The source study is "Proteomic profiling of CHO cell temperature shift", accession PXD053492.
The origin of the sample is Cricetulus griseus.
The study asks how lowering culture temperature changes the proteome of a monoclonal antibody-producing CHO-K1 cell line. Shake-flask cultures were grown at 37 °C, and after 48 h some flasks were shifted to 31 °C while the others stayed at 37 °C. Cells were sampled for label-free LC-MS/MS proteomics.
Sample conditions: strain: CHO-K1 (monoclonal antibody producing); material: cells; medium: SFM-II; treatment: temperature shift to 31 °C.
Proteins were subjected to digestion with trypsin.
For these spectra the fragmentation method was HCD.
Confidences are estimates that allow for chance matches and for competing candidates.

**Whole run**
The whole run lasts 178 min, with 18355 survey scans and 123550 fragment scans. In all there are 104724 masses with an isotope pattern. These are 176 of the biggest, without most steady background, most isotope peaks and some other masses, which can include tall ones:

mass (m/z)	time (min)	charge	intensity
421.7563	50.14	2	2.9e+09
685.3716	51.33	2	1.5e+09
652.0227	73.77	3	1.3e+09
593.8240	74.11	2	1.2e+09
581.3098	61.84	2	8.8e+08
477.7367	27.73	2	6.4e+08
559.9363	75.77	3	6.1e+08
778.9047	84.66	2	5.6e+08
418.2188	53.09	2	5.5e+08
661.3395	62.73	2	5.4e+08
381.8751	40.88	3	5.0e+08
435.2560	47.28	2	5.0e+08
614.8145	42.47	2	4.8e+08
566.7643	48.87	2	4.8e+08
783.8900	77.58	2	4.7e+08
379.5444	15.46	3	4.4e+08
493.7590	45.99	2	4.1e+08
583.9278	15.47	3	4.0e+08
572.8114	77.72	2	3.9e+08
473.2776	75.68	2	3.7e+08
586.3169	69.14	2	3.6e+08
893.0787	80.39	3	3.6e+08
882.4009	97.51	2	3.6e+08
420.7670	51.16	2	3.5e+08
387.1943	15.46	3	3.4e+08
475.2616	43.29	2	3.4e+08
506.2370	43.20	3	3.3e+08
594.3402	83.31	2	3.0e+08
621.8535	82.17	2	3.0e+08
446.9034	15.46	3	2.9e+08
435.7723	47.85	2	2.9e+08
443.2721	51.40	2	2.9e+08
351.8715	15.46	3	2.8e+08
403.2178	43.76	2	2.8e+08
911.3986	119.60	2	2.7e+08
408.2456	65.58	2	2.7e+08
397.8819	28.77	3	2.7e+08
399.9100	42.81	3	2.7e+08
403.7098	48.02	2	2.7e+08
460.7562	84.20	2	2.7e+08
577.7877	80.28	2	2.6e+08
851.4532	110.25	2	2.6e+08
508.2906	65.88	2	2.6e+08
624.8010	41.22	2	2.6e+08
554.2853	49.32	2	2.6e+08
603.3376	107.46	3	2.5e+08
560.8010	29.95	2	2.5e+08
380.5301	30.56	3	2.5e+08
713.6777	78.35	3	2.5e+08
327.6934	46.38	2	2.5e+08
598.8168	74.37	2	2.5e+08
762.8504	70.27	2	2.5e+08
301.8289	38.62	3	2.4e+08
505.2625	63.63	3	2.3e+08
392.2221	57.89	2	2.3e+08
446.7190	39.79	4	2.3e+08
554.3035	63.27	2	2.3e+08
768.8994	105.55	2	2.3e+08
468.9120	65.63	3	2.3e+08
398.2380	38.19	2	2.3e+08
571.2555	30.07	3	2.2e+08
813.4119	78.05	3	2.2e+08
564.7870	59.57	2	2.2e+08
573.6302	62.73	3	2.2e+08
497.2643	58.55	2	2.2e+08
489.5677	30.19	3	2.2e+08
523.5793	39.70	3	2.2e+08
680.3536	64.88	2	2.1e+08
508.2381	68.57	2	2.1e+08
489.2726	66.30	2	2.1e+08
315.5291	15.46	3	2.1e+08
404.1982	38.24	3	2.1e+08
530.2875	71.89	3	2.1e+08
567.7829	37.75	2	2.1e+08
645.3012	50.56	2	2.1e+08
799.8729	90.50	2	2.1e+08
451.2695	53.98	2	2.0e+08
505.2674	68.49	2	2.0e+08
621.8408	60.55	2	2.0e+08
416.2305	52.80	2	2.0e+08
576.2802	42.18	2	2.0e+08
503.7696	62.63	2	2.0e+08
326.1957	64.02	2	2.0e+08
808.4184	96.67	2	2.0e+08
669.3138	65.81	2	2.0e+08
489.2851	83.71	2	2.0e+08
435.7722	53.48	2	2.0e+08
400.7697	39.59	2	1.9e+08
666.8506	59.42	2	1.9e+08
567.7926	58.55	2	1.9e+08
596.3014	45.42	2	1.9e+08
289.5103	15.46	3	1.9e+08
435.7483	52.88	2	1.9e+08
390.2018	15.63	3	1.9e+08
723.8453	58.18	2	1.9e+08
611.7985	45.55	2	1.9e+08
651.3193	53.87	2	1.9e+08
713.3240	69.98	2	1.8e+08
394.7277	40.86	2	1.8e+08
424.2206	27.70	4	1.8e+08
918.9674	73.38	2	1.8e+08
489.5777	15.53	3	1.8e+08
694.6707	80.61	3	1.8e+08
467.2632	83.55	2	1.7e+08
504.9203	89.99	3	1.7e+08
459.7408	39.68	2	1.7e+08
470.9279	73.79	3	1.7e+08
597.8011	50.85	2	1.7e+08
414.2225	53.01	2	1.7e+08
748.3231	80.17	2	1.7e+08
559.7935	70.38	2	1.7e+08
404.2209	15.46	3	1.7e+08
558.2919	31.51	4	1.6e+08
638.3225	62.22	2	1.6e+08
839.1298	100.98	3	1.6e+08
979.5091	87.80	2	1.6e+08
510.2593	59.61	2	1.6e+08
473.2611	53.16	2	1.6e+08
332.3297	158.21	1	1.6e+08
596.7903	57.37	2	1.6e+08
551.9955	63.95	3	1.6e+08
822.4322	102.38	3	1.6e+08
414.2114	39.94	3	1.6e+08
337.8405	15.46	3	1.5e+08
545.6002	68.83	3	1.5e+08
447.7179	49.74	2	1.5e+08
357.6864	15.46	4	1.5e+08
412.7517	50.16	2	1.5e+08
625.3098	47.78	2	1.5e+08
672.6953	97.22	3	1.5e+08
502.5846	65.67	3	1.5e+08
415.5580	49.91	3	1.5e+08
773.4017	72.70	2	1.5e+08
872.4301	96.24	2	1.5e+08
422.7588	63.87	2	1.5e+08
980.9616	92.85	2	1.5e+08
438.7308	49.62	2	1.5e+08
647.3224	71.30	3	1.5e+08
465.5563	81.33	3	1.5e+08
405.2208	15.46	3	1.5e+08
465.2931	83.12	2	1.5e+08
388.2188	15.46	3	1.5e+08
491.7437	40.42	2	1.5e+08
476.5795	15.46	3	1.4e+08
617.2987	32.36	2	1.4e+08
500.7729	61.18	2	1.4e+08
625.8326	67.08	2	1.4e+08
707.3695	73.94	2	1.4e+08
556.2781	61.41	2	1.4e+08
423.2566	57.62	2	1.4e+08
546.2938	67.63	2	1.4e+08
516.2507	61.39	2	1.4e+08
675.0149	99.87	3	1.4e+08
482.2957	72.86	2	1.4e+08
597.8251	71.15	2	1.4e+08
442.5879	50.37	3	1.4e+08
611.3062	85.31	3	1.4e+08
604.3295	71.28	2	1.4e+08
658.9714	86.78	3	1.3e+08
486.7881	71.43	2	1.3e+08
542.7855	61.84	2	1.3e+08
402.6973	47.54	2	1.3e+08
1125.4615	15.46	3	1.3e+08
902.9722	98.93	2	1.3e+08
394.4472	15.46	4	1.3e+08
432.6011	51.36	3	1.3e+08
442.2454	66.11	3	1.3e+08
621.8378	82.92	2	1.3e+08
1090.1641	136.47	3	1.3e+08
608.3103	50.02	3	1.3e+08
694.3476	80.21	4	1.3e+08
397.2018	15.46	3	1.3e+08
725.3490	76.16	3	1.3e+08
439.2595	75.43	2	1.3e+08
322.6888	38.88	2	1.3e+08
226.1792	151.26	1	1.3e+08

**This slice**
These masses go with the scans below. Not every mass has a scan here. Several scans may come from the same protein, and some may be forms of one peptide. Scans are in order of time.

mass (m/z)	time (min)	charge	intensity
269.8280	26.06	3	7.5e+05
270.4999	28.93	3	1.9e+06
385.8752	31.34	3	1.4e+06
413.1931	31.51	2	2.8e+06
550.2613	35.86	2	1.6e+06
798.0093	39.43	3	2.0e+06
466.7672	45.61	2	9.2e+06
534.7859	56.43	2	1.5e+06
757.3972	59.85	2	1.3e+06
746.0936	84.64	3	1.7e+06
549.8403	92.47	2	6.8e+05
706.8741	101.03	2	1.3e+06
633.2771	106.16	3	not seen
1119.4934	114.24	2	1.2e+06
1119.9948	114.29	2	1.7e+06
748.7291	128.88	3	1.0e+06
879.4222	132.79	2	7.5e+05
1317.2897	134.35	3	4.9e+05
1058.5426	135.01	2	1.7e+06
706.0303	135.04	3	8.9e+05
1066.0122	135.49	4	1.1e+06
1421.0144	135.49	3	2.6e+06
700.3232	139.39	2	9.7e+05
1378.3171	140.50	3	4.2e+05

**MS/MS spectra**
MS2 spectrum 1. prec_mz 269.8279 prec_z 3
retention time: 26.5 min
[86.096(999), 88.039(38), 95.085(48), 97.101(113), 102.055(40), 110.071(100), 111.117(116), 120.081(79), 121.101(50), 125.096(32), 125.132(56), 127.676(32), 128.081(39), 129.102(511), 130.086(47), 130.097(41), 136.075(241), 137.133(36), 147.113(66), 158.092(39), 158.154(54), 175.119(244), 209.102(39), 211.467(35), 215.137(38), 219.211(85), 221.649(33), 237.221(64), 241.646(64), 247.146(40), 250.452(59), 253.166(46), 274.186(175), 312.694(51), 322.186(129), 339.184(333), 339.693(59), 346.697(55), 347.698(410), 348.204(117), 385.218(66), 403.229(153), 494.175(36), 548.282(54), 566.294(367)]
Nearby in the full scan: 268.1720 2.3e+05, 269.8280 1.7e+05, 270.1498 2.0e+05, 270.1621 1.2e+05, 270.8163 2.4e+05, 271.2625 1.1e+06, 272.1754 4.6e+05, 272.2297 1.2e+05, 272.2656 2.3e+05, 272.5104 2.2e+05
Candidate peptides:
1. ITITGFR (likely)
Source protein: Nodal modulator 1 (LOC100752363, A0A3L7HFY2), if the peptide is right
Matched peaks: 86.10 (imm(L/I)) | 120.08 (imm(F)) | 158.09 (y1-NH3) | 175.12 (y1) | 215.14 (b2) | 322.19 (y2) | 339.18 (y6-NH3 2+) | 347.70 (y6 2+)

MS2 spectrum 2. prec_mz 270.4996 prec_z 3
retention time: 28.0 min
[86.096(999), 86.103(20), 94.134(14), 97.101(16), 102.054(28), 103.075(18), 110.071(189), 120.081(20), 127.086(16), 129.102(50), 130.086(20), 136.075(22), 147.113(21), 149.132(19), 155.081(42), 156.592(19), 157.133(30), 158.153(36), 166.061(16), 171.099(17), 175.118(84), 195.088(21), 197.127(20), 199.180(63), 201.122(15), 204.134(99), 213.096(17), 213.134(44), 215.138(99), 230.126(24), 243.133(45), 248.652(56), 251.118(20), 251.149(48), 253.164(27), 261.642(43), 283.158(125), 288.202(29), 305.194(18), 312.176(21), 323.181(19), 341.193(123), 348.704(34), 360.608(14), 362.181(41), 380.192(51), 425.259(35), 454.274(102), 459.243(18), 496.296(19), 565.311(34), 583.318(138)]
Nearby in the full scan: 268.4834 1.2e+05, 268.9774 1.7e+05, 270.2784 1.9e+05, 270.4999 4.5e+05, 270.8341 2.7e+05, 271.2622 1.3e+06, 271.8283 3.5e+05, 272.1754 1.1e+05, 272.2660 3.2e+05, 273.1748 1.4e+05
Candidate peptides:
1. LIEIHGK (near certain)
Source protein: Nodal modulator 1 (LOC100752363, A0A3L7HFY2)
Matched peaks: 86.10 (imm(L/I)) | 102.05 (imm(E)) | 110.07 (imm(H)) | 129.10 (y1-H2O) | 130.09 (y1-NH3) | 147.11 (y1) | 171.10 (y3 2+) | 195.09 (int HG) | 199.18 (a2) | 204.13 (y2) | 215.14 (int IE-CO) | 243.13 (int IE) | 251.15 (int IH) | 283.16 (y5-H2O 2+) | 323.18 (y3-H2O) | 341.19 (y3) | 348.70 (y6 2+) | 362.18 (int EIH-H2O) | 380.19 (int EIH) | 454.27 (y4) | 565.31 (y5-H2O) | 583.32 (y5)

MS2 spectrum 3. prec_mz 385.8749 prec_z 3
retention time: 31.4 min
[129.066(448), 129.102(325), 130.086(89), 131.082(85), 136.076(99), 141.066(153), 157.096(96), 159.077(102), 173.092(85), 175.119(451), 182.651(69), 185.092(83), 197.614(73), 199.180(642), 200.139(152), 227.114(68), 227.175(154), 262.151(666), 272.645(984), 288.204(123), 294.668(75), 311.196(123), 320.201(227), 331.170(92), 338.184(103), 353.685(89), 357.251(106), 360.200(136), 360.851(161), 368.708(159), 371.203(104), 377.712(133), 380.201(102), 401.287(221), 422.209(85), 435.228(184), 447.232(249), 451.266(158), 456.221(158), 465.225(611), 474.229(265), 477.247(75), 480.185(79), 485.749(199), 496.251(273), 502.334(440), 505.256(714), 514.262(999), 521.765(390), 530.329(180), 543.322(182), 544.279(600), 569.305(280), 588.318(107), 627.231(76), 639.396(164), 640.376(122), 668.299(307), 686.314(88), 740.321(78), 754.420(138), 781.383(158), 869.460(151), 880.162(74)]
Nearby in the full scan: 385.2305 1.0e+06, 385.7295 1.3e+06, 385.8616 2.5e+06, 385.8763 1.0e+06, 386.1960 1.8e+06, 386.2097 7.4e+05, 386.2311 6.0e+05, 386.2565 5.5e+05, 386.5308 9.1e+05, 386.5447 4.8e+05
Candidate peptides:
1. LLSRPDPDSR (very likely)
Source protein: RNA helicase (Ddx28, G3HKW3)
Matched peaks: 175.12 (y1) | 199.18 (a2) | 227.18 (b2) | 262.15 (y2) | 380.20 (precursor-NH3 3+) | 456.22 (y4-H2O) | 465.23 (y8 2+) | 474.23 (y4) | 521.77 (y9 2+) | 668.30 (y6-H2O) | 686.31 (y6)
Further peaks fit a co-eluting peptide: GAGTDDHTLIR/3 at m/z 385.86, with 129.07 (b2) | 288.20 (y2) | 401.29 (y3) | 502.33 (y4) | 639.40 (y5) | 754.42 (y6)

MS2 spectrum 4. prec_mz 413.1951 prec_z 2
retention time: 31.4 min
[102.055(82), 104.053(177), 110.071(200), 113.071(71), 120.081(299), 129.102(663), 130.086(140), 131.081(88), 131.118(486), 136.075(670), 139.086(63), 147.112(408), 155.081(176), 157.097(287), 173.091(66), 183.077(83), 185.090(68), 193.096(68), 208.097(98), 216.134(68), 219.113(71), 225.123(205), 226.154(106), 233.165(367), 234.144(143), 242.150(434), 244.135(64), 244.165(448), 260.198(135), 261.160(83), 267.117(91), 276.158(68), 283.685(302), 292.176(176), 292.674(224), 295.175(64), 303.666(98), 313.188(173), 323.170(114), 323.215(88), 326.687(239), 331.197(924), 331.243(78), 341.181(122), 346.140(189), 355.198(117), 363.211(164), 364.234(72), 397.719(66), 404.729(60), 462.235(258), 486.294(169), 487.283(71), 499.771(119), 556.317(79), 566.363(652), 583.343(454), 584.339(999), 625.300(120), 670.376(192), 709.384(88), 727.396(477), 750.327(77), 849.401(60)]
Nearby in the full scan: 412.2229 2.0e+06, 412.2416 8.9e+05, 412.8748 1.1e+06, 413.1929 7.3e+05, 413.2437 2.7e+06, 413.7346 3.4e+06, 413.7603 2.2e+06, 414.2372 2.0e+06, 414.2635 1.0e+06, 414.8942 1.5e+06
Candidate peptides:
1. EAYMPSK (near certain)
Source protein: Coronin (Coro1b, G3I3Z5)
Matched peaks: 102.06 (a1) | 104.05 (imm(M)) | 129.10 (y1-H2O) | 130.09 (y1-NH3) | 136.08 (imm(Y)) | 147.11 (y1) | 173.09 (a2) | 183.08 (b2-H2O) | 216.13 (y2-H2O) | 234.14 (y2) | 313.19 (y3-H2O) | 331.20 (y3) | 346.14 (b3-H2O) | 462.24 (y4) | 625.30 (y5)
Further peaks fit a co-eluting peptide: VGSPPLEK/2 at m/z 413.73, with 157.10 (b2) | 341.18 (b4) | 486.29 (y4) | 583.34 (y5) | 670.38 (y6) | 727.40 (y7)

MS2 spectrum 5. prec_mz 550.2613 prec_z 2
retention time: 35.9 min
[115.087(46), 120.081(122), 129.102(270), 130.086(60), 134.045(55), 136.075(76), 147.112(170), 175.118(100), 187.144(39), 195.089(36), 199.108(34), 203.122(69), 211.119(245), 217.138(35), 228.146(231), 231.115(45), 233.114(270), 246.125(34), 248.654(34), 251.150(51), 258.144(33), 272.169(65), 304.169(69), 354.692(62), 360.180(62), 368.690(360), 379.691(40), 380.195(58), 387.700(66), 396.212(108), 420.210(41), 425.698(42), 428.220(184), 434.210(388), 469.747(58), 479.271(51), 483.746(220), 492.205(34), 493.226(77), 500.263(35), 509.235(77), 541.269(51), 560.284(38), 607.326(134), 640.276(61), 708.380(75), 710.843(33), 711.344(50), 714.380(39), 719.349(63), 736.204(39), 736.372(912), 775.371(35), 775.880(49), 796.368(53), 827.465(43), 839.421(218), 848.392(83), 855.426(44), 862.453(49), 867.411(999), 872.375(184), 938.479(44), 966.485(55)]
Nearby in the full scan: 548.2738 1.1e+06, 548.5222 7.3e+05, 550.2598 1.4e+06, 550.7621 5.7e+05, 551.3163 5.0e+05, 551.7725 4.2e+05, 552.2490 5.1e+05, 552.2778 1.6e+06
Candidate peptides:
1. ARPPGQEMVD (near certain)
Source protein: Nodal modulator 1 (LOC100752363, A0A3L7HFY2)
Matched peaks: 134.05 (y1) | 203.12 (int MV-CO) | 211.12 (b2-NH3) | 228.15 (b2) | 231.12 (int MV) | 233.11 (y2) | 304.17 (b6 2+) | 360.18 (b7-NH3 2+) | 368.69 (b7 2+) | 380.20 (int PPGQ) | 425.70 (b8-NH3 2+) | 434.21 (b8 2+) | 479.27 (b5) | 483.75 (b9 2+) | 509.24 (int PPGQE) | 607.33 (b6) | 640.28 (int PPGQEM) | 708.38 (a7) | 719.35 (b7-NH3) | 736.37 (b7) | 839.42 (a8) | 867.41 (b8) | 872.38 (y8) | 966.49 (b9)

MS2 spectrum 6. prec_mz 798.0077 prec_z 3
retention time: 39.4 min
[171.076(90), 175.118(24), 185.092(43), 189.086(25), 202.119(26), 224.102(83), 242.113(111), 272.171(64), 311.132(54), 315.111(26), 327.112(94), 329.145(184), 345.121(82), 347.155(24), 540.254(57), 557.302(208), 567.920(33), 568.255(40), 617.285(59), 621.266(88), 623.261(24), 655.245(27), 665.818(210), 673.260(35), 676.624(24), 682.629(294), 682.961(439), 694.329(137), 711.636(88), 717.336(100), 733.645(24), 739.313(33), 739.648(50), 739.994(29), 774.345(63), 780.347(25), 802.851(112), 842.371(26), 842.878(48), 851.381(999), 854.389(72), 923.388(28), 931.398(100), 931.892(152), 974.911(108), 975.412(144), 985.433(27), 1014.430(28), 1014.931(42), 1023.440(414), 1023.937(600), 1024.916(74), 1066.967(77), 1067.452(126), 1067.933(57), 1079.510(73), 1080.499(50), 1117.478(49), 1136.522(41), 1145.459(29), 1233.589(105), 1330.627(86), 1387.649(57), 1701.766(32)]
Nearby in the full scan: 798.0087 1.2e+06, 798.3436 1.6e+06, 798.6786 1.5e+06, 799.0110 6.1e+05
Candidate peptides:
1. ASTSPSC(cam)PGC(cam)GPPGPGAHC(cam)PSTPR (near certain)
Source protein: 5'-nucleotidase domain containing 2 (Nt5dc2, A0A8C2QP27)
Matched peaks: 171.08 (int ST-H2O) | 175.12 (y1) | 185.09 (int SP) | 189.09 (int ST) | 242.11 (b3-H2O) | 272.17 (y2) | 315.11 (int C(cam)PG) | 327.11 (int PSC(cam)-H2O) | 329.15 (b4-H2O) | 345.12 (int PSC(cam)) | 347.16 (b4) | 540.25 (y10 2+) | 557.30 (y5) | 617.29 (y12 2+) | 665.82 (y13 2+) | 673.26 (b7-H2O) | 694.33 (y14 2+) | 711.64 (y21 3+) | 717.34 (y6) | 774.35 (y15 2+) | 802.85 (y16 2+) | 842.37 (y17-H2O 2+) | 842.88 (y17-NH3 2+) | 851.38 (y17 2+) | 854.39 (y7) | 931.40 (y18 2+) | 931.89 (y18 2+ iso1) | 974.91 (y19 2+) | 975.41 (y19 2+ iso1) | 1014.43 (y20-H2O 2+) | 1014.93 (y20-NH3 2+) | 1023.44 (y20 2+) | 1023.94 (y20 2+ iso1) | 1066.97 (y21 2+) | 1079.51 (y10) | 1117.48 (y22 2+) | 1136.52 (y11) | 1233.59 (y12) | 1330.63 (y13) | 1387.65 (y14) | 1701.77 (y17)

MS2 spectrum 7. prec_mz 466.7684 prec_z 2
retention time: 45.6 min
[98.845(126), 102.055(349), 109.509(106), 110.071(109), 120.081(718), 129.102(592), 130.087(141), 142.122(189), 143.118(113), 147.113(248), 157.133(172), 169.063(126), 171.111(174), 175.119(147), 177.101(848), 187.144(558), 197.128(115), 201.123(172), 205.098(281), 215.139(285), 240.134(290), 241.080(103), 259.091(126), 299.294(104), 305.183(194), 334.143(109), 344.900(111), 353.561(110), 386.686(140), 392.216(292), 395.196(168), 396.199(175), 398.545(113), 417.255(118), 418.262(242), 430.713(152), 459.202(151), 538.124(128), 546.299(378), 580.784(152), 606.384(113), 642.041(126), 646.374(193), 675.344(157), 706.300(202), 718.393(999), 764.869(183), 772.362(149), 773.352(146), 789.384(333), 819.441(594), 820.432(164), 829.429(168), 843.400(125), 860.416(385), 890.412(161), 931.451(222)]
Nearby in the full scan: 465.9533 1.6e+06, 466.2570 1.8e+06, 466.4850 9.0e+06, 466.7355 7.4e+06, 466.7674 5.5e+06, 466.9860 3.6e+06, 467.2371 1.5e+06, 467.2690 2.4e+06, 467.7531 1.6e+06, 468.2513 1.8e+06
Candidate peptides: unidentified

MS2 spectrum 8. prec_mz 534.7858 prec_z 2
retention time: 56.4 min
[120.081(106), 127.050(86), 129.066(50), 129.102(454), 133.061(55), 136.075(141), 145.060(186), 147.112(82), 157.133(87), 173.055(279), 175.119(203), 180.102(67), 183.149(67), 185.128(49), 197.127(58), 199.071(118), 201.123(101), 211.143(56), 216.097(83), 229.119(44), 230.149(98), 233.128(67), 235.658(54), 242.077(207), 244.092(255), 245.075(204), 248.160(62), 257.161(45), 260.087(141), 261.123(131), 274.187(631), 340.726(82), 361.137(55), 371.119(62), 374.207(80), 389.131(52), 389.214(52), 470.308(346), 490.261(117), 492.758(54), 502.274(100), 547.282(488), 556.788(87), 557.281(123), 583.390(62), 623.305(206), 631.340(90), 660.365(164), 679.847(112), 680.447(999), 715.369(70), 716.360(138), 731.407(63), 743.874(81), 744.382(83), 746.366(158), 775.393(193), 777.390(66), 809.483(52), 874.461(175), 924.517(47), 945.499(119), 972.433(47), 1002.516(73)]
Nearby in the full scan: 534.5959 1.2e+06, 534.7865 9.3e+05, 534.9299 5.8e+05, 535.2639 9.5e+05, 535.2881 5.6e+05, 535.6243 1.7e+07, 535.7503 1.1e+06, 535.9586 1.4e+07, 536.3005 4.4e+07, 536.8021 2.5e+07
Candidate peptides:
1. GSDEPLPVVR (near certain)
Source protein: RNA helicase (Ddx28, G3HKW3)
Matched peaks: 127.05 (b2-H2O) | 145.06 (b2) | 175.12 (y1) | 242.08 (b3-H2O) | 257.16 (y2-NH3) | 260.09 (b3) | 274.19 (y2) | 340.73 (y6 2+) | 361.14 (a4) | 371.12 (b4-H2O) | 389.13 (b4) | 470.31 (y4) | 583.39 (y5) | 680.45 (y6) | 809.48 (y7) | 924.52 (y8)
Further peaks fit a co-eluting peptide: TKPYIQVDIGGGQTK/3 at m/z 535.62, with 147.11 (y1) | 230.15 (b2) | 248.16 (y2) | 490.26 (y5) | 547.28 (y6) | 660.37 (y7) | 731.41 (b6) | 775.39 (y8) | 874.46 (y9) | 945.50 (b8) | 1002.52 (y10)

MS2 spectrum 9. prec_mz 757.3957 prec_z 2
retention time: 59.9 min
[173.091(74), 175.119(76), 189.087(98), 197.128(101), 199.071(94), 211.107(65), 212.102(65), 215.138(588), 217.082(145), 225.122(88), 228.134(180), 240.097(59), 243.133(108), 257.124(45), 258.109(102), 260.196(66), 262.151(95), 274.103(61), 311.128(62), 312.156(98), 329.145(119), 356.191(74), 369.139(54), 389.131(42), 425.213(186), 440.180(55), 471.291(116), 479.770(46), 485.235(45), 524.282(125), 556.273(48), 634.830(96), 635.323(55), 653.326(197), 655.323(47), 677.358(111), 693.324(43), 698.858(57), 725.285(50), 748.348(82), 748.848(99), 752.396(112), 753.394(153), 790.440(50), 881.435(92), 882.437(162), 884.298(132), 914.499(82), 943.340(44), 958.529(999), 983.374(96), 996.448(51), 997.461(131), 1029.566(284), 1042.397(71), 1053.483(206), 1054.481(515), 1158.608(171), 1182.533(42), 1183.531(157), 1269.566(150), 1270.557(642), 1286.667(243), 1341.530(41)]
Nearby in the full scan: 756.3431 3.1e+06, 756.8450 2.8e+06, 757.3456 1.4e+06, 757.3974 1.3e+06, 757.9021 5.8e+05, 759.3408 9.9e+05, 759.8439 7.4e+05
Candidate peptides:
1. VQQEAPALTNLSSR (near certain)
Source protein: RNA helicase (Ddx28, G3HKW3)
Matched peaks: 175.12 (y1) | 211.11 (b2-NH3) | 228.13 (b2) | 262.15 (y2) | 329.15 (int QEA) | 356.19 (b3) | 479.77 (y9 2+) | 485.24 (b4) | 556.27 (b5) | 634.83 (y12-H2O 2+) | 653.33 (b6) | 677.36 (y6) | 698.86 (y13-H2O 2+) | 790.44 (y7) | 958.53 (y9) | 1029.57 (y10) | 1158.61 (y11) | 1286.67 (y12)
Further peaks fit a co-eluting peptide: EISEGDEVEVYSR/2 at m/z 756.34, with 243.13 (b2) | 425.21 (y3) | 524.28 (y4) | 752.40 (y6) | 881.44 (y7) | 1053.48 (y9) | 1182.53 (y10) | 1269.57 (y11)

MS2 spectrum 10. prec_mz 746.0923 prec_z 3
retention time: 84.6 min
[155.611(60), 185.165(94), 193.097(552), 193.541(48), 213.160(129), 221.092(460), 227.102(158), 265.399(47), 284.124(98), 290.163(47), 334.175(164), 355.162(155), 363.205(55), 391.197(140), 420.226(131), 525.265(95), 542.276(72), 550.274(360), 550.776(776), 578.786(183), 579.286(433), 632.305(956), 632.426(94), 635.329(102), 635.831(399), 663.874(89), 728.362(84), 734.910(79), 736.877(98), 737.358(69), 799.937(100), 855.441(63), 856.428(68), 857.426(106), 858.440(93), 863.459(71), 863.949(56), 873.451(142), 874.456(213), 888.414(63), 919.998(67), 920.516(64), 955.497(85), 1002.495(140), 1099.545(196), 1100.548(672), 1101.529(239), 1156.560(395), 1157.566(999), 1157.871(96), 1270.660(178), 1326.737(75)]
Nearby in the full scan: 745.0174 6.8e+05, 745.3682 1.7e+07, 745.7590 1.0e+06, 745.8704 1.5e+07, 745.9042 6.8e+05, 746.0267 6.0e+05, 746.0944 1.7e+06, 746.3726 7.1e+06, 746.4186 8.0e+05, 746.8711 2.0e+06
Candidate peptides:
1. VLLALQEAAPEVVRPTSVQSK with an M+1 precursor (likely)
Source protein: RNA helicase (Ddx28, G3HKW3), if the peptide is right
Matched peaks: 185.17 (a2) | 213.16 (b2) | 663.87 (y12 2+) | 734.91 (y14 2+) | 863.46 (y16 2+) | 920.00 (y17 2+) | 1326.74 (y12)

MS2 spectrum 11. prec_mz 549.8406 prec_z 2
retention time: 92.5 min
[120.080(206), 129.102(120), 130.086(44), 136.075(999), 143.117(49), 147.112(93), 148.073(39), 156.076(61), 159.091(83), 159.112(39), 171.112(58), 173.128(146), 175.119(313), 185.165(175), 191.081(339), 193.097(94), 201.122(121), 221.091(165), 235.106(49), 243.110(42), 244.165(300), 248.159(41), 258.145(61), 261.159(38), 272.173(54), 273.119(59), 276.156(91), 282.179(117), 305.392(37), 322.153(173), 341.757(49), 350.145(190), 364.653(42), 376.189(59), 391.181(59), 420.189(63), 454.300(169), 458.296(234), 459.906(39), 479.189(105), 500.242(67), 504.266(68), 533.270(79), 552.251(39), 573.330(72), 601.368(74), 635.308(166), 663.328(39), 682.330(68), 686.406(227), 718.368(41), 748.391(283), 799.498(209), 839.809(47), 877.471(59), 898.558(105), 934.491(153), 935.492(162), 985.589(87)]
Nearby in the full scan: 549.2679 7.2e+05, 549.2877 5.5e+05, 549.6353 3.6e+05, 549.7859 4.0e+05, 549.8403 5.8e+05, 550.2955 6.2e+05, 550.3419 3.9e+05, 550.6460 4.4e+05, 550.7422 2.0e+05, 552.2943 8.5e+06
Candidate peptides:
1. LSVILDPLTK (near certain)
Source protein: NADH-ubiquinone oxidoreductase chain 4 (NADH4, Q27PP6)
Matched peaks: 129.10 (y1-H2O) | 130.09 (y1-NH3) | 147.11 (y1) | 173.13 (a2) | 201.12 (b2) | 248.16 (y2) | 282.18 (b3-H2O) | 458.30 (y4) | 686.41 (y6) | 898.56 (y8) | 985.59 (y9)
Further peaks fit a co-eluting peptide: YWLMLDEK/2 at m/z 549.27, with 276.16 (y2) | 391.18 (y3) | 504.27 (y4) | 635.31 (y5) | 748.39 (y6)

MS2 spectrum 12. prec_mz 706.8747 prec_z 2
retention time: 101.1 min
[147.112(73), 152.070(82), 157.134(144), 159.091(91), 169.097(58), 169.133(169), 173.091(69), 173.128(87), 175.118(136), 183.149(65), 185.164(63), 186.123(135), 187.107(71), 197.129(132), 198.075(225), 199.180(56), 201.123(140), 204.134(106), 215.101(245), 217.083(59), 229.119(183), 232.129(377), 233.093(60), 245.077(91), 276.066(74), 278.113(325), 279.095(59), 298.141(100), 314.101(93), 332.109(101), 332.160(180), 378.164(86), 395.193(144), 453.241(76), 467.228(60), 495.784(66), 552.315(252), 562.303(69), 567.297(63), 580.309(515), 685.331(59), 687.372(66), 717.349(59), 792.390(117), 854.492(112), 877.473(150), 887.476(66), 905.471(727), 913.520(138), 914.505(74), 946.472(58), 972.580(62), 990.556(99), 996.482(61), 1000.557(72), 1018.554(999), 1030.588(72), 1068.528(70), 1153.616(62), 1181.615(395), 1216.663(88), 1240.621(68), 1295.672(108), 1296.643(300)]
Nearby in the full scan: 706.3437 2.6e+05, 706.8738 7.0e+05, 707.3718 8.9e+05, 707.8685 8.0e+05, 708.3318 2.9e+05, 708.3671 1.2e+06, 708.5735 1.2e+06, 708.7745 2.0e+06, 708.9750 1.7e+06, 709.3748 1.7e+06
Candidate peptides:
1. LDTLHPDLIYNV (near certain)
Source protein: Coronin (Coro1b, G3I3Z5)
Matched peaks: 201.12 (a2) | 215.10 (y2-NH3) | 217.08 (int DT) | 229.12 (b2) | 232.13 (y2) | 278.11 (int YN) | 378.16 (y3-NH3) | 395.19 (y3) | 453.24 (b8 2+) | 467.23 (int DTLH) | 552.32 (a5) | 562.30 (b5-H2O) | 580.31 (b5) | 792.39 (b7) | 877.47 (a8) | 905.47 (b8) | 990.56 (a9) | 1000.56 (b9-H2O) | 1018.55 (b9) | 1181.62 (b10) | 1295.67 (b11)

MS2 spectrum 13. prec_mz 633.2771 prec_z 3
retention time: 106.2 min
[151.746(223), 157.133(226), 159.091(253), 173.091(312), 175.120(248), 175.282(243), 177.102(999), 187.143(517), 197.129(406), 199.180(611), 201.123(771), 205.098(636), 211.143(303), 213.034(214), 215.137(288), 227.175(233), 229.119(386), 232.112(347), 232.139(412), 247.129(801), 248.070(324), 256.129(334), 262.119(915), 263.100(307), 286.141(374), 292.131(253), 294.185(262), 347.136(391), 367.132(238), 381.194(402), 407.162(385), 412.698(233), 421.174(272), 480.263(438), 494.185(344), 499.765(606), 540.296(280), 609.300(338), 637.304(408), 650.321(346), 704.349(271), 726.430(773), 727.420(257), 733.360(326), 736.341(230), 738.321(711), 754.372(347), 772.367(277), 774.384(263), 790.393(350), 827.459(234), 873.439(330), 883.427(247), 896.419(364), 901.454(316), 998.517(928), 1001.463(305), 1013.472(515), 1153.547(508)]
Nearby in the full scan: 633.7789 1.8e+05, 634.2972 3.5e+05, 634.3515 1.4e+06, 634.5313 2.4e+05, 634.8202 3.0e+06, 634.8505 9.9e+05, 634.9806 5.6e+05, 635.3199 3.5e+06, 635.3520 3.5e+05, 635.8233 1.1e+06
Candidate peptides: none found

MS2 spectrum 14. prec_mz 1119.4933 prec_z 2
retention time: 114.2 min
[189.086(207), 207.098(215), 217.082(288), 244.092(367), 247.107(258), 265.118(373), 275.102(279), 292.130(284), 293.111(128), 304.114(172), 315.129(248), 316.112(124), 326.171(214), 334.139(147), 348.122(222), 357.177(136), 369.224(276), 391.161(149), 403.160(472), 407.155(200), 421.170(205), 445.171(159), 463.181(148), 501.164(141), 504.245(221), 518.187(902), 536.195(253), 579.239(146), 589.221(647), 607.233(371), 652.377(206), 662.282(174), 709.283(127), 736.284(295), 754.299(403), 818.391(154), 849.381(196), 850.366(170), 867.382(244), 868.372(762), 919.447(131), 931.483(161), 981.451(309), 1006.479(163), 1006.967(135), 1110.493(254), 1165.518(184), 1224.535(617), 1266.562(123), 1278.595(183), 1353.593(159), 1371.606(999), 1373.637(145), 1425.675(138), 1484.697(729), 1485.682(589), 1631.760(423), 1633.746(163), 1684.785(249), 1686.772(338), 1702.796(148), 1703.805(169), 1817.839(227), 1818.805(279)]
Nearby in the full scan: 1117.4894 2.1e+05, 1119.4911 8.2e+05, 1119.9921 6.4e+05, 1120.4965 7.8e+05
Candidate peptides:
1. EYQDAFLFNELKGETMDTS (near certain)
Source protein: RuvB-like helicase (I79_016646, G3HZY1)
Matched peaks: 189.09 (y2-H2O) | 207.10 (y2) | 217.08 (int DT) | 244.09 (int QD) | 265.12 (a2) | 275.10 (b2-H2O) | 292.13 (int YQ) | 293.11 (b2) | 304.11 (y3-H2O) | 315.13 (int QDA) | 334.14 (int DAF) | 348.12 (int TMD) | 357.18 (int NEL) | 391.16 (int FNE) | 403.16 (b3-H2O) | 407.16 (int YQD) | 421.17 (b3) | 504.25 (int LFNE) | 518.19 (b4-H2O) | 536.20 (b4) | 579.24 (a5) | 589.22 (b5-H2O) | 607.23 (b5) | 736.28 (b6-H2O) | 754.30 (b6) | 849.38 (b7-H2O) | 850.37 (b7-NH3) | 867.38 (b7) | 868.37 (y8) | 981.45 (y9) | 1110.49 (y10) | 1224.54 (y11) | 1353.59 (b11-NH3) | 1371.61 (y12) | 1484.70 (y13) | 1631.76 (y14) | 1684.79 (b14) | 1702.80 (y15) | 1703.81 (y15 iso1) | 1817.84 (y16)

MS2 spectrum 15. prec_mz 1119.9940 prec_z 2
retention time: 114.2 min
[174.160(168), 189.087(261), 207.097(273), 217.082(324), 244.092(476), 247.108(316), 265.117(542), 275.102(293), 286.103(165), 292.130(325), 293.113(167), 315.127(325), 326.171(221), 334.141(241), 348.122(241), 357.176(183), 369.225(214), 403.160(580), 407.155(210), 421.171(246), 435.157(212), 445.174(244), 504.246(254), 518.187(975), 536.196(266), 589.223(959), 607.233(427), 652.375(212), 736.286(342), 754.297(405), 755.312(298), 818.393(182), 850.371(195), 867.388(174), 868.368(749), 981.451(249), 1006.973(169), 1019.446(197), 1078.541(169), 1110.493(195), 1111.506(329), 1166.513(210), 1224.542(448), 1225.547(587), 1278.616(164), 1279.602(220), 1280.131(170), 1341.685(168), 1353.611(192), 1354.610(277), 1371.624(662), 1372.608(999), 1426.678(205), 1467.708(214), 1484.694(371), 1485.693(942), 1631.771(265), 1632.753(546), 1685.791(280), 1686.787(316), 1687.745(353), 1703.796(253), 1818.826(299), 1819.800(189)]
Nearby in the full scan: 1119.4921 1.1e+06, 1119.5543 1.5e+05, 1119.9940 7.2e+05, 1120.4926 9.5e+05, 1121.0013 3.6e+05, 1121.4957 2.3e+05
Candidate peptides:
1. EYQDAFLFNELKGETMDTS with an M+1 precursor (very likely)
Source protein: RuvB-like helicase (I79_016646, G3HZY1)
Matched peaks: 189.09 (y2-H2O) | 207.10 (y2) | 217.08 (int DT) | 244.09 (int QD) | 265.12 (a2) | 275.10 (b2-H2O) | 292.13 (int YQ) | 293.11 (b2) | 315.13 (int QDA) | 334.14 (int DAF) | 348.12 (int TMD) | 357.18 (int NEL) | 403.16 (b3-H2O) | 407.16 (int YQD) | 421.17 (b3) | 435.16 (y4-H2O) | 504.25 (int LFNE) | 518.19 (b4-H2O) | 536.20 (b4) | 589.22 (b5-H2O) | 607.23 (b5) | 736.29 (b6-H2O) | 754.30 (b6) | 850.37 (b7-NH3) | 867.39 (b7) | 868.37 (y8) | 981.45 (y9) | 1110.49 (y10) | 1224.54 (y11) | 1225.55 (y11 iso1) | 1353.61 (b11-NH3) | 1354.61 (b11-NH3 iso1) | 1371.62 (y12) | 1484.69 (y13) | 1485.69 (y13 iso1) | 1631.77 (y14) | 1685.79 (y15-NH3) | 1686.79 (y15-NH3 iso1)

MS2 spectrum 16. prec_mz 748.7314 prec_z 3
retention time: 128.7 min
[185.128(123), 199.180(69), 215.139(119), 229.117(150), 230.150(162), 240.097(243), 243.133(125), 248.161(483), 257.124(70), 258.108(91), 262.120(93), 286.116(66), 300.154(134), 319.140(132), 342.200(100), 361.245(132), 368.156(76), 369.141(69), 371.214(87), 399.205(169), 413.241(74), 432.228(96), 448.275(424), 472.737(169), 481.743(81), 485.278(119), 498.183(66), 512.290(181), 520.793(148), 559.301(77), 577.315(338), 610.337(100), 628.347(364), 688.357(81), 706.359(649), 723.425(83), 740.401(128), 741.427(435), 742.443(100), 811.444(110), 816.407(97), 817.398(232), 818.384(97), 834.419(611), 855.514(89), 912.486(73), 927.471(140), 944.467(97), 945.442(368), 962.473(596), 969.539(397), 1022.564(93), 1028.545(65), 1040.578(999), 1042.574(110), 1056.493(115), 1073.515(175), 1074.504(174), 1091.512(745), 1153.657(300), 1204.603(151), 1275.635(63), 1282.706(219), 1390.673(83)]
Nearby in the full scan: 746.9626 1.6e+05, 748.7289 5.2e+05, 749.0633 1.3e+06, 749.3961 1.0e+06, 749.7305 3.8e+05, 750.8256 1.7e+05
Candidate peptides:
1. KTPMGIILDALEQQEESITK (near certain)
Source protein: PRA1 family protein (Arl6ip5, G3GS61)
Matched peaks: 185.13 (int AL) | 215.14 (int IT) | 229.12 (int LD) | 230.15 (b2) | 240.10 (int EQ-H2O) | 243.13 (int LE) | 248.16 (y2) | 257.12 (int QQ) | 258.11 (int EQ) | 300.15 (int LDA) | 342.20 (int ILD) | 361.25 (y3) | 371.21 (b7 2+) | 399.21 (int PMGI) | 413.24 (int ILDA) | 448.28 (y4) | 472.74 (y8-H2O 2+) | 481.74 (y8 2+) | 485.28 (b9 2+) | 512.29 (int PMGII) | 520.79 (b10 2+) | 559.30 (y5-H2O) | 577.32 (y5) | 610.34 (b6-H2O) | 628.35 (b6) | 688.36 (y6-H2O) | 706.36 (y6) | 723.43 (b7-H2O) | 741.43 (b7) | 816.41 (y7-H2O) | 817.40 (y7-NH3) | 834.42 (y7) | 944.47 (y8-H2O) | 945.44 (y8-NH3) | 962.47 (y8) | 969.54 (b9) | 1022.56 (b10-H2O) | 1040.58 (b10) | 1073.52 (y9-H2O) | 1074.50 (y9-NH3) | 1091.51 (y9) | 1153.66 (b11) | 1204.60 (y10) | 1275.64 (y11) | 1282.71 (b12) | 1390.67 (y12)

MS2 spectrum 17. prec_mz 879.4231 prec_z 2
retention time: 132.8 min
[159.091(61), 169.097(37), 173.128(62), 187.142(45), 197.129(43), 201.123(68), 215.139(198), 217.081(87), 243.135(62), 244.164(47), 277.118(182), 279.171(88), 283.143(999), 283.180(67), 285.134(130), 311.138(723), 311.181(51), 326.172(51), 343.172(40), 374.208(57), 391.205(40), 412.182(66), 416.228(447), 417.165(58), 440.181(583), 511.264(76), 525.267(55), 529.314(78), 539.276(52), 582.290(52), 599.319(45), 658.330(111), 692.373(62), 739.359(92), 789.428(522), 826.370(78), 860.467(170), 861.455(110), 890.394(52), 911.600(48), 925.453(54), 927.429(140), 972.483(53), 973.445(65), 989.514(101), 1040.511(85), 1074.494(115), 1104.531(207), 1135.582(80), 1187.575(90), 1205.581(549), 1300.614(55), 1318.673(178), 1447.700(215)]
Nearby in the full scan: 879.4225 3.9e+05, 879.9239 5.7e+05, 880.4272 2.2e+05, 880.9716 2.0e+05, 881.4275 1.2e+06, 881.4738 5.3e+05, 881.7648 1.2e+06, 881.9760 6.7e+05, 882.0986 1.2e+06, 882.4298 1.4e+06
Candidate peptides:
1. YFEITDEAPYIHFL (near certain)
Source protein: Coronin (Coro1b, G3I3Z5)
Matched peaks: 169.10 (int AP) | 187.14 (int IT-CO) | 197.13 (int IT-H2O) | 215.14 (int IT) | 217.08 (int TD) | 243.14 (int EI) | 277.12 (int FE) | 279.17 (y2) | 283.14 (a2) | 285.13 (int HF) | 311.14 (b2) | 374.21 (int PYI) | 412.18 (a3) | 416.23 (y3) | 440.18 (b3) | 511.26 (int PYIH) | 529.31 (y4) | 658.33 (int PYIHF) | 692.37 (y5) | 789.43 (y6) | 860.47 (y7) | 989.51 (y8) | 1104.53 (y9) | 1187.58 (y10-H2O) | 1205.58 (y10) | 1318.67 (y11) | 1447.70 (y12)

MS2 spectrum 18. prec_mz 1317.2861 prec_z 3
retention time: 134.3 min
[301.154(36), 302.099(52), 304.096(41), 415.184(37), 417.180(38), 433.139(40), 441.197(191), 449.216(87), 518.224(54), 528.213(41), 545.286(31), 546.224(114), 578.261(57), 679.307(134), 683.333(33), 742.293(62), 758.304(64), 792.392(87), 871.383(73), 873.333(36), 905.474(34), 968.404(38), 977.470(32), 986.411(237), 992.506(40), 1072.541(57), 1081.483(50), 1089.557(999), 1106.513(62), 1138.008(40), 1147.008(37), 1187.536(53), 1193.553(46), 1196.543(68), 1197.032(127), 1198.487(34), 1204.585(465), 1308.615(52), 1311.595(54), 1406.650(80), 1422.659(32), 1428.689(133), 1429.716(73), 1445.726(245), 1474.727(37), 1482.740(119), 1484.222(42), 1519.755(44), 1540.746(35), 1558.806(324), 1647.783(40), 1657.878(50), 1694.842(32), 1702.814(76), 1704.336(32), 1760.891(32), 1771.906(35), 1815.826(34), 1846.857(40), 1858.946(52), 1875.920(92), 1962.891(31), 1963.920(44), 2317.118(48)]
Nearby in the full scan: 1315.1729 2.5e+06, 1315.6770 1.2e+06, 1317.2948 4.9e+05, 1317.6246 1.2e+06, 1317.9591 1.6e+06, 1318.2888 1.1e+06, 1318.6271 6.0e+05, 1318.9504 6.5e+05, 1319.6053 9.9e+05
Candidate peptides:
1. LMGDEPDLDPDINKDFFESNVLQLDPSLLTENGMK (near certain)
Source protein: ubiquitinyl hydrolase 1 (Usp9x, A0A8C2MVQ0)
Matched peaks: 302.10 (int GDE) | 304.10 (int MGD) | 417.18 (b4) | 433.14 (int MGDE) | 441.20 (int PDLD) | 449.22 (y4) | 518.22 (a5) | 528.21 (b5-H2O) | 545.29 (y10 2+) | 546.22 (b5) | 578.26 (y5) | 679.31 (y6) | 683.33 (int PDINKD) | 758.30 (b7) | 792.39 (y7) | 871.38 (b8) | 905.47 (y8) | 968.40 (b9-H2O) | 986.41 (b9) | 992.51 (y9) | 1072.54 (y10-NH3) | 1081.48 (b19-NH3 2+) | 1089.56 (y10) | 1138.01 (b20-H2O 2+) | 1147.01 (b20 2+) | 1187.54 (b21-H2O 2+) | 1196.54 (b21 2+) | 1198.49 (b11) | 1204.59 (y11) | 1308.62 (b23-NH3 2+) | 1311.60 (b12) | 1422.66 (b25-NH3 2+) | 1428.69 (y13-NH3) | 1445.73 (y13) | 1482.74 (y26 2+) | 1558.81 (y14) | 1657.88 (y15) | 1702.81 (y30 2+) | 1771.91 (y16) | 1815.83 (b16) | 1858.95 (y17) | 1962.89 (b17)

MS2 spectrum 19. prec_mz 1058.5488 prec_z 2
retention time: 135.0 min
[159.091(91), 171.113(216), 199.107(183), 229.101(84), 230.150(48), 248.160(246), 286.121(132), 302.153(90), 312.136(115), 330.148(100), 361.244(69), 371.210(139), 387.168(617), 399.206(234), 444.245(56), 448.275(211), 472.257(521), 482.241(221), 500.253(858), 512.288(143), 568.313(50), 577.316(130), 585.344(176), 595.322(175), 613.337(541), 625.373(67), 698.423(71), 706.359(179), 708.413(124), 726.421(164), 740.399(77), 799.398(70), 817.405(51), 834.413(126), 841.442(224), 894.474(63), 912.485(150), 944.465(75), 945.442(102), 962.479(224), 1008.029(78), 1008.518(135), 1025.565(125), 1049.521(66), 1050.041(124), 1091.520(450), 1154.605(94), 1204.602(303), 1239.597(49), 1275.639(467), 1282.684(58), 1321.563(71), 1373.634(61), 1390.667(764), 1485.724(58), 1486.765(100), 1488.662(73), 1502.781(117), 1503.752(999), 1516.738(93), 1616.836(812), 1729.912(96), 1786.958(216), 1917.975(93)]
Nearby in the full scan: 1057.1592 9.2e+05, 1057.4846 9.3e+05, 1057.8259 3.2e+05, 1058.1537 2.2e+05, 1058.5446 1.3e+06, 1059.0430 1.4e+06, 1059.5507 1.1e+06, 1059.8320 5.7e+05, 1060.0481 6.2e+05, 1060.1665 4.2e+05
Against scan 16, the neutral mass is about 128.09 Da lighter. The peaks in common include that scan's y5, y6, y7, y8, y9, y10, y11 and y12. Shifted by that mass: scan 16's b6 to 500.25 (b5 here), b7 to 613.34 (b6 here), b9 to 841.44 (b8 here), b10 to 912.49 (b9 here), b11 to 1025.57 (b10 here).
Candidate peptides:
1. TPMGIILDALEQQEESITK (very likely)
Source protein: PRA1 family protein (Arl6ip5, G3GS61)
Matched peaks: 171.11 (a2) | 199.11 (b2) | 229.10 (int PM) | 230.15 (y2-H2O) | 248.16 (y2) | 286.12 (int PMG) | 302.15 (a3) | 312.14 (b3-H2O) | 330.15 (b3) | 361.24 (y3) | 387.17 (b4) | 399.21 (int PMGI) | 448.28 (y4) | 472.26 (a5) | 482.24 (b5-H2O) | 500.25 (b5) | 512.29 (int PMGII) | 577.32 (y5) | 585.34 (a6) | 595.32 (b6-H2O) | 613.34 (b6) | 625.37 (int PMGIIL) | 698.42 (a7) | 706.36 (y6) | 708.41 (b7-H2O) | 726.42 (b7) | 834.41 (y7) | 841.44 (b8) | 894.47 (b9-H2O) | 912.49 (b9) | 944.47 (y8-H2O) | 945.44 (y8-NH3) | 962.48 (y8) | 1008.03 (y18 2+) | 1025.57 (b10) | 1050.04 (precursor-NH3 2+) | 1091.52 (y9) | 1154.61 (b11) | 1204.60 (y10) | 1275.64 (y11) | 1373.63 (y12-NH3) | 1390.67 (y12) | 1503.75 (y13) | 1616.84 (y14) | 1729.91 (y15) | 1917.98 (y17)

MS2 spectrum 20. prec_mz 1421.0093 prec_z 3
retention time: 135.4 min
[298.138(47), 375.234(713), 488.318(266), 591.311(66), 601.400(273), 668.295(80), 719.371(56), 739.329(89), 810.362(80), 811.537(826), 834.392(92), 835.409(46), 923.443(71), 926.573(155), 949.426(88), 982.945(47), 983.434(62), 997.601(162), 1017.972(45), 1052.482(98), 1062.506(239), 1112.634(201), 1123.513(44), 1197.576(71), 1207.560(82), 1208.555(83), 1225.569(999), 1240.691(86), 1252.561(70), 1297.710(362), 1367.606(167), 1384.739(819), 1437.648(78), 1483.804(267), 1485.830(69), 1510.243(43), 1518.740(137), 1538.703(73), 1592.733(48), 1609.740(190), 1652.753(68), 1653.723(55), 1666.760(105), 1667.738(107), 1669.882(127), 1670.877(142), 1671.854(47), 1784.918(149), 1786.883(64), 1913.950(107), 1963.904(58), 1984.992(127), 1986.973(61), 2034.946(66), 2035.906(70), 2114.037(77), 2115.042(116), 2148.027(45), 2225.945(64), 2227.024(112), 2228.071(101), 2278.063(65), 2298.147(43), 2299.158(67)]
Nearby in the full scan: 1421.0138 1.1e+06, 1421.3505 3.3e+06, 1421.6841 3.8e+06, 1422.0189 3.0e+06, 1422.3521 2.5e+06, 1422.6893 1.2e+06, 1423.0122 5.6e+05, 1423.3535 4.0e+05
Candidate peptides:
1. KSDLFQDDLYPDTAGPEAALEAEDWVSGQDADPILISLR (near certain)
Source protein: Coronin (Coro1b, G3I3Z5)
Matched peaks: 298.14 (int PEA) | 375.23 (y3) | 488.32 (y4) | 591.31 (b5) | 601.40 (y5) | 719.37 (b6) | 811.54 (y7) | 834.39 (b7) | 926.57 (y8) | 949.43 (b8) | 997.60 (y9) | 1017.97 (b19 2+) | 1062.51 (b9) | 1112.63 (y10) | 1197.58 (a10) | 1207.56 (b10-H2O) | 1208.56 (b10-NH3) | 1225.57 (b10) | 1240.69 (y11) | 1297.71 (y12) | 1384.74 (y13) | 1437.65 (b12) | 1483.80 (y14) | 1510.24 (y29-NH3 2+) | 1518.74 (y29 2+) | 1538.70 (b13) | 1609.74 (b14) | 1666.76 (b15) | 1669.88 (y15) | 1670.88 (y15 iso1) | 1784.92 (y16) | 1913.95 (y17) | 1963.90 (b18) | 1984.99 (y18) | 2034.95 (b19) | 2114.04 (y19) | 2115.04 (y19 iso1) | 2148.03 (b20) | 2298.15 (y21) | 2299.16 (y21 iso1)

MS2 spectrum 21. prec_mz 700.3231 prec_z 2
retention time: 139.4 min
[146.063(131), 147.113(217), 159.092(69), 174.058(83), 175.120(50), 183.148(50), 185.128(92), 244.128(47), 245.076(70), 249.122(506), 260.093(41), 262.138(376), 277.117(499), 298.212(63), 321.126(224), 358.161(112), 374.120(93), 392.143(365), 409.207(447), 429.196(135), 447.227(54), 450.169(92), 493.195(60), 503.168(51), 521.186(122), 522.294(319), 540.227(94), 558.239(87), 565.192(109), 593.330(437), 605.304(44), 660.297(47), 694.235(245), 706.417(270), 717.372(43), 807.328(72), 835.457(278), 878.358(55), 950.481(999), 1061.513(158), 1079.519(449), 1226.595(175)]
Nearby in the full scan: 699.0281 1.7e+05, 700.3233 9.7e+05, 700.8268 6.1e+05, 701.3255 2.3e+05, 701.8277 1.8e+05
Candidate peptides:
1. (ac)-MFEDELALFDK (near certain)
Source protein: Kinetochore protein SPC25 (Spc25, G3GU82)
Matched peaks: 146.06 (a1) | 147.11 (y1) | 174.06 (b1) | 185.13 (int LA) | 244.13 (y2-H2O) | 245.08 (int ED) | 249.12 (int FE-CO) | 262.14 (y2) | 277.12 (int FE) | 298.21 (int LAL) | 321.13 (b2) | 358.16 (int DEL) | 374.12 (int EDE) | 392.14 (int FED) | 409.21 (y3) | 429.20 (int DELA) | 450.17 (b3) | 521.19 (int FEDE) | 522.29 (y4) | 565.19 (b4) | 593.33 (y5) | 694.24 (b5) | 706.42 (y6) | 807.33 (b6) | 835.46 (y7) | 878.36 (b7) | 950.48 (y8) | 1061.51 (y9-H2O) | 1079.52 (y9) | 1226.60 (y10)

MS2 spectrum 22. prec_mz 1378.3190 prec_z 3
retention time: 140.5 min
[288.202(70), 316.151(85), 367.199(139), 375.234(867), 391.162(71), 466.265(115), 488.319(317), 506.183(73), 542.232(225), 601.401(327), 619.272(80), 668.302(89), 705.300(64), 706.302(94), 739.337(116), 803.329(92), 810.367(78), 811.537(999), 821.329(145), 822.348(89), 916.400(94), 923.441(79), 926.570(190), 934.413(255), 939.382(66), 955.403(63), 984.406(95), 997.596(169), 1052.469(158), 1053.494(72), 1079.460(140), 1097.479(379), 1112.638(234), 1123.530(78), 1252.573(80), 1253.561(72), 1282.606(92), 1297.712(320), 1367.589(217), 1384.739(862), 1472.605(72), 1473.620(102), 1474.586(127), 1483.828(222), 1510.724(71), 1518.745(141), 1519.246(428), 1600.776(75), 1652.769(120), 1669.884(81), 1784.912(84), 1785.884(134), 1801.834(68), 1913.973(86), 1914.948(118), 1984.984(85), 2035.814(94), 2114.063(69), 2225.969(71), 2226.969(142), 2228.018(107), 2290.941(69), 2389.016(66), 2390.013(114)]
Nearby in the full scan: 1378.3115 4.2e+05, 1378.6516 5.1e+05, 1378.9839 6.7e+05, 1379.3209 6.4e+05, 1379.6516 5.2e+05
Against scan 20, this peptide measures about 128.07 Da lighter. The peaks in common include scan 20's y13, y14, y15, y16, y17, y18, y19 and y29 2+. Shifted by that mass: scan 20's b10 to 1097.48 (b9 here).
Candidate peptides:
1. SDLFQDDLYPDTAGPEAALEAEDWVSGQDADPILISLR (near certain)
Source protein: Coronin (Coro1b, G3I3Z5)
Matched peaks: 288.20 (y2) | 316.15 (b3) | 375.23 (y3) | 391.16 (int FQD) | 488.32 (y4) | 601.40 (y5) | 706.30 (b6) | 803.33 (b7-H2O) | 811.54 (y7) | 821.33 (b7) | 916.40 (b8-H2O) | 926.57 (y8) | 934.41 (b8) | 997.60 (y9) | 1079.46 (b9-H2O) | 1097.48 (b9) | 1112.64 (y10) | 1297.71 (y12) | 1384.74 (y13) | 1483.83 (y14) | 1518.75 (y29 2+) | 1519.25 (y29 2+ iso1) | 1669.88 (y15) | 1784.91 (y16) | 1913.97 (y17) | 1984.98 (y18) | 2114.06 (y19)

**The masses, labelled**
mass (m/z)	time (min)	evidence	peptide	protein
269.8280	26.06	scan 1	ITITGFR (uncertain)	Nodal modulator 1 (A0A3L7HFY2), if the peptide is right
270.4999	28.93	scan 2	LIEIHGK	Nodal modulator 1 (A0A3L7HFY2)
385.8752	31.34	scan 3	LLSRPDPDSR	Ddx28
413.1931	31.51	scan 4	EAYMPSK	Coro1b
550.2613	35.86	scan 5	ARPPGQEMVD	Nodal modulator 1 (A0A3L7HFY2)
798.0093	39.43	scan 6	ASTSPSC(cam)PGC(cam)GPPGPGAHC(cam)PSTPR	Nt5dc2
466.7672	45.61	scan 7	unlabelled	-
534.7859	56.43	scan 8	GSDEPLPVVR	Ddx28
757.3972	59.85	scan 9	VQQEAPALTNLSSR	Ddx28
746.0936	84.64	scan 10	VLLALQEAAPEVVRPTSVQSK with an M+1 precursor (uncertain)	Ddx28, if the peptide is right
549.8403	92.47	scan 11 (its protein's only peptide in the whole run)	LSVILDPLTK	NADH4 (rests on one peptide)
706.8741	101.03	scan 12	LDTLHPDLIYNV	Coro1b
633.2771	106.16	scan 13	unlabelled	-
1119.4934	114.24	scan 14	EYQDAFLFNELKGETMDTS	RuvB-like helicase (G3HZY1)
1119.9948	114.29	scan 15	EYQDAFLFNELKGETMDTS with an M+1 precursor	RuvB-like helicase (G3HZY1)
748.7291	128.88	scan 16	KTPMGIILDALEQQEESITK	Arl6ip5
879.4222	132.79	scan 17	YFEITDEAPYIHFL	Coro1b
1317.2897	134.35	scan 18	LMGDEPDLDPDINKDFFESNVLQLDPSLLTENGMK	Usp9x
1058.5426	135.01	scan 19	TPMGIILDALEQQEESITK	Arl6ip5
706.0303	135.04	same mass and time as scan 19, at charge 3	TPMGIILDALEQQEESITK	Arl6ip5
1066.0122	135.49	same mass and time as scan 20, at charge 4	KSDLFQDDLYPDTAGPEAALEAEDWVSGQDADPILISLR	Coro1b
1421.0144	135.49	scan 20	KSDLFQDDLYPDTAGPEAALEAEDWVSGQDADPILISLR	Coro1b
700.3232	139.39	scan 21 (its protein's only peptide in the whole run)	(ac)-MFEDELALFDK	Spc25 (rests on one peptide)
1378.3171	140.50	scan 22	SDLFQDDLYPDTAGPEAALEAEDWVSGQDADPILISLR	Coro1b

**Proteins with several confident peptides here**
- Scans 2 and 5: 2 peptides of Nodal modulator 1 (LOC100752363, A0A3L7HFY2). These scans cover residues 729-738 and 787-793 of its 1217 residues. Scan 1 may belong here too.
- Scans 3, 8 and 9: 3 peptides of RNA helicase (Ddx28, G3HKW3). These scans cover residues 28-37, 110-123 and 188-197 of its 535 residues. Scan 10 may belong here too.
- Scans 4, 12, 17, 20 and 22: 5 peptides of Coronin (Coro1b, G3I3Z5). These scans cover residues 171-182, 294-307 and 355-400 of its 484 residues.
- Scans 16 and 19: 2 peptides of PRA1 family protein (Arl6ip5, G3GS61). These scans cover residues 159-178 of its 188 residues.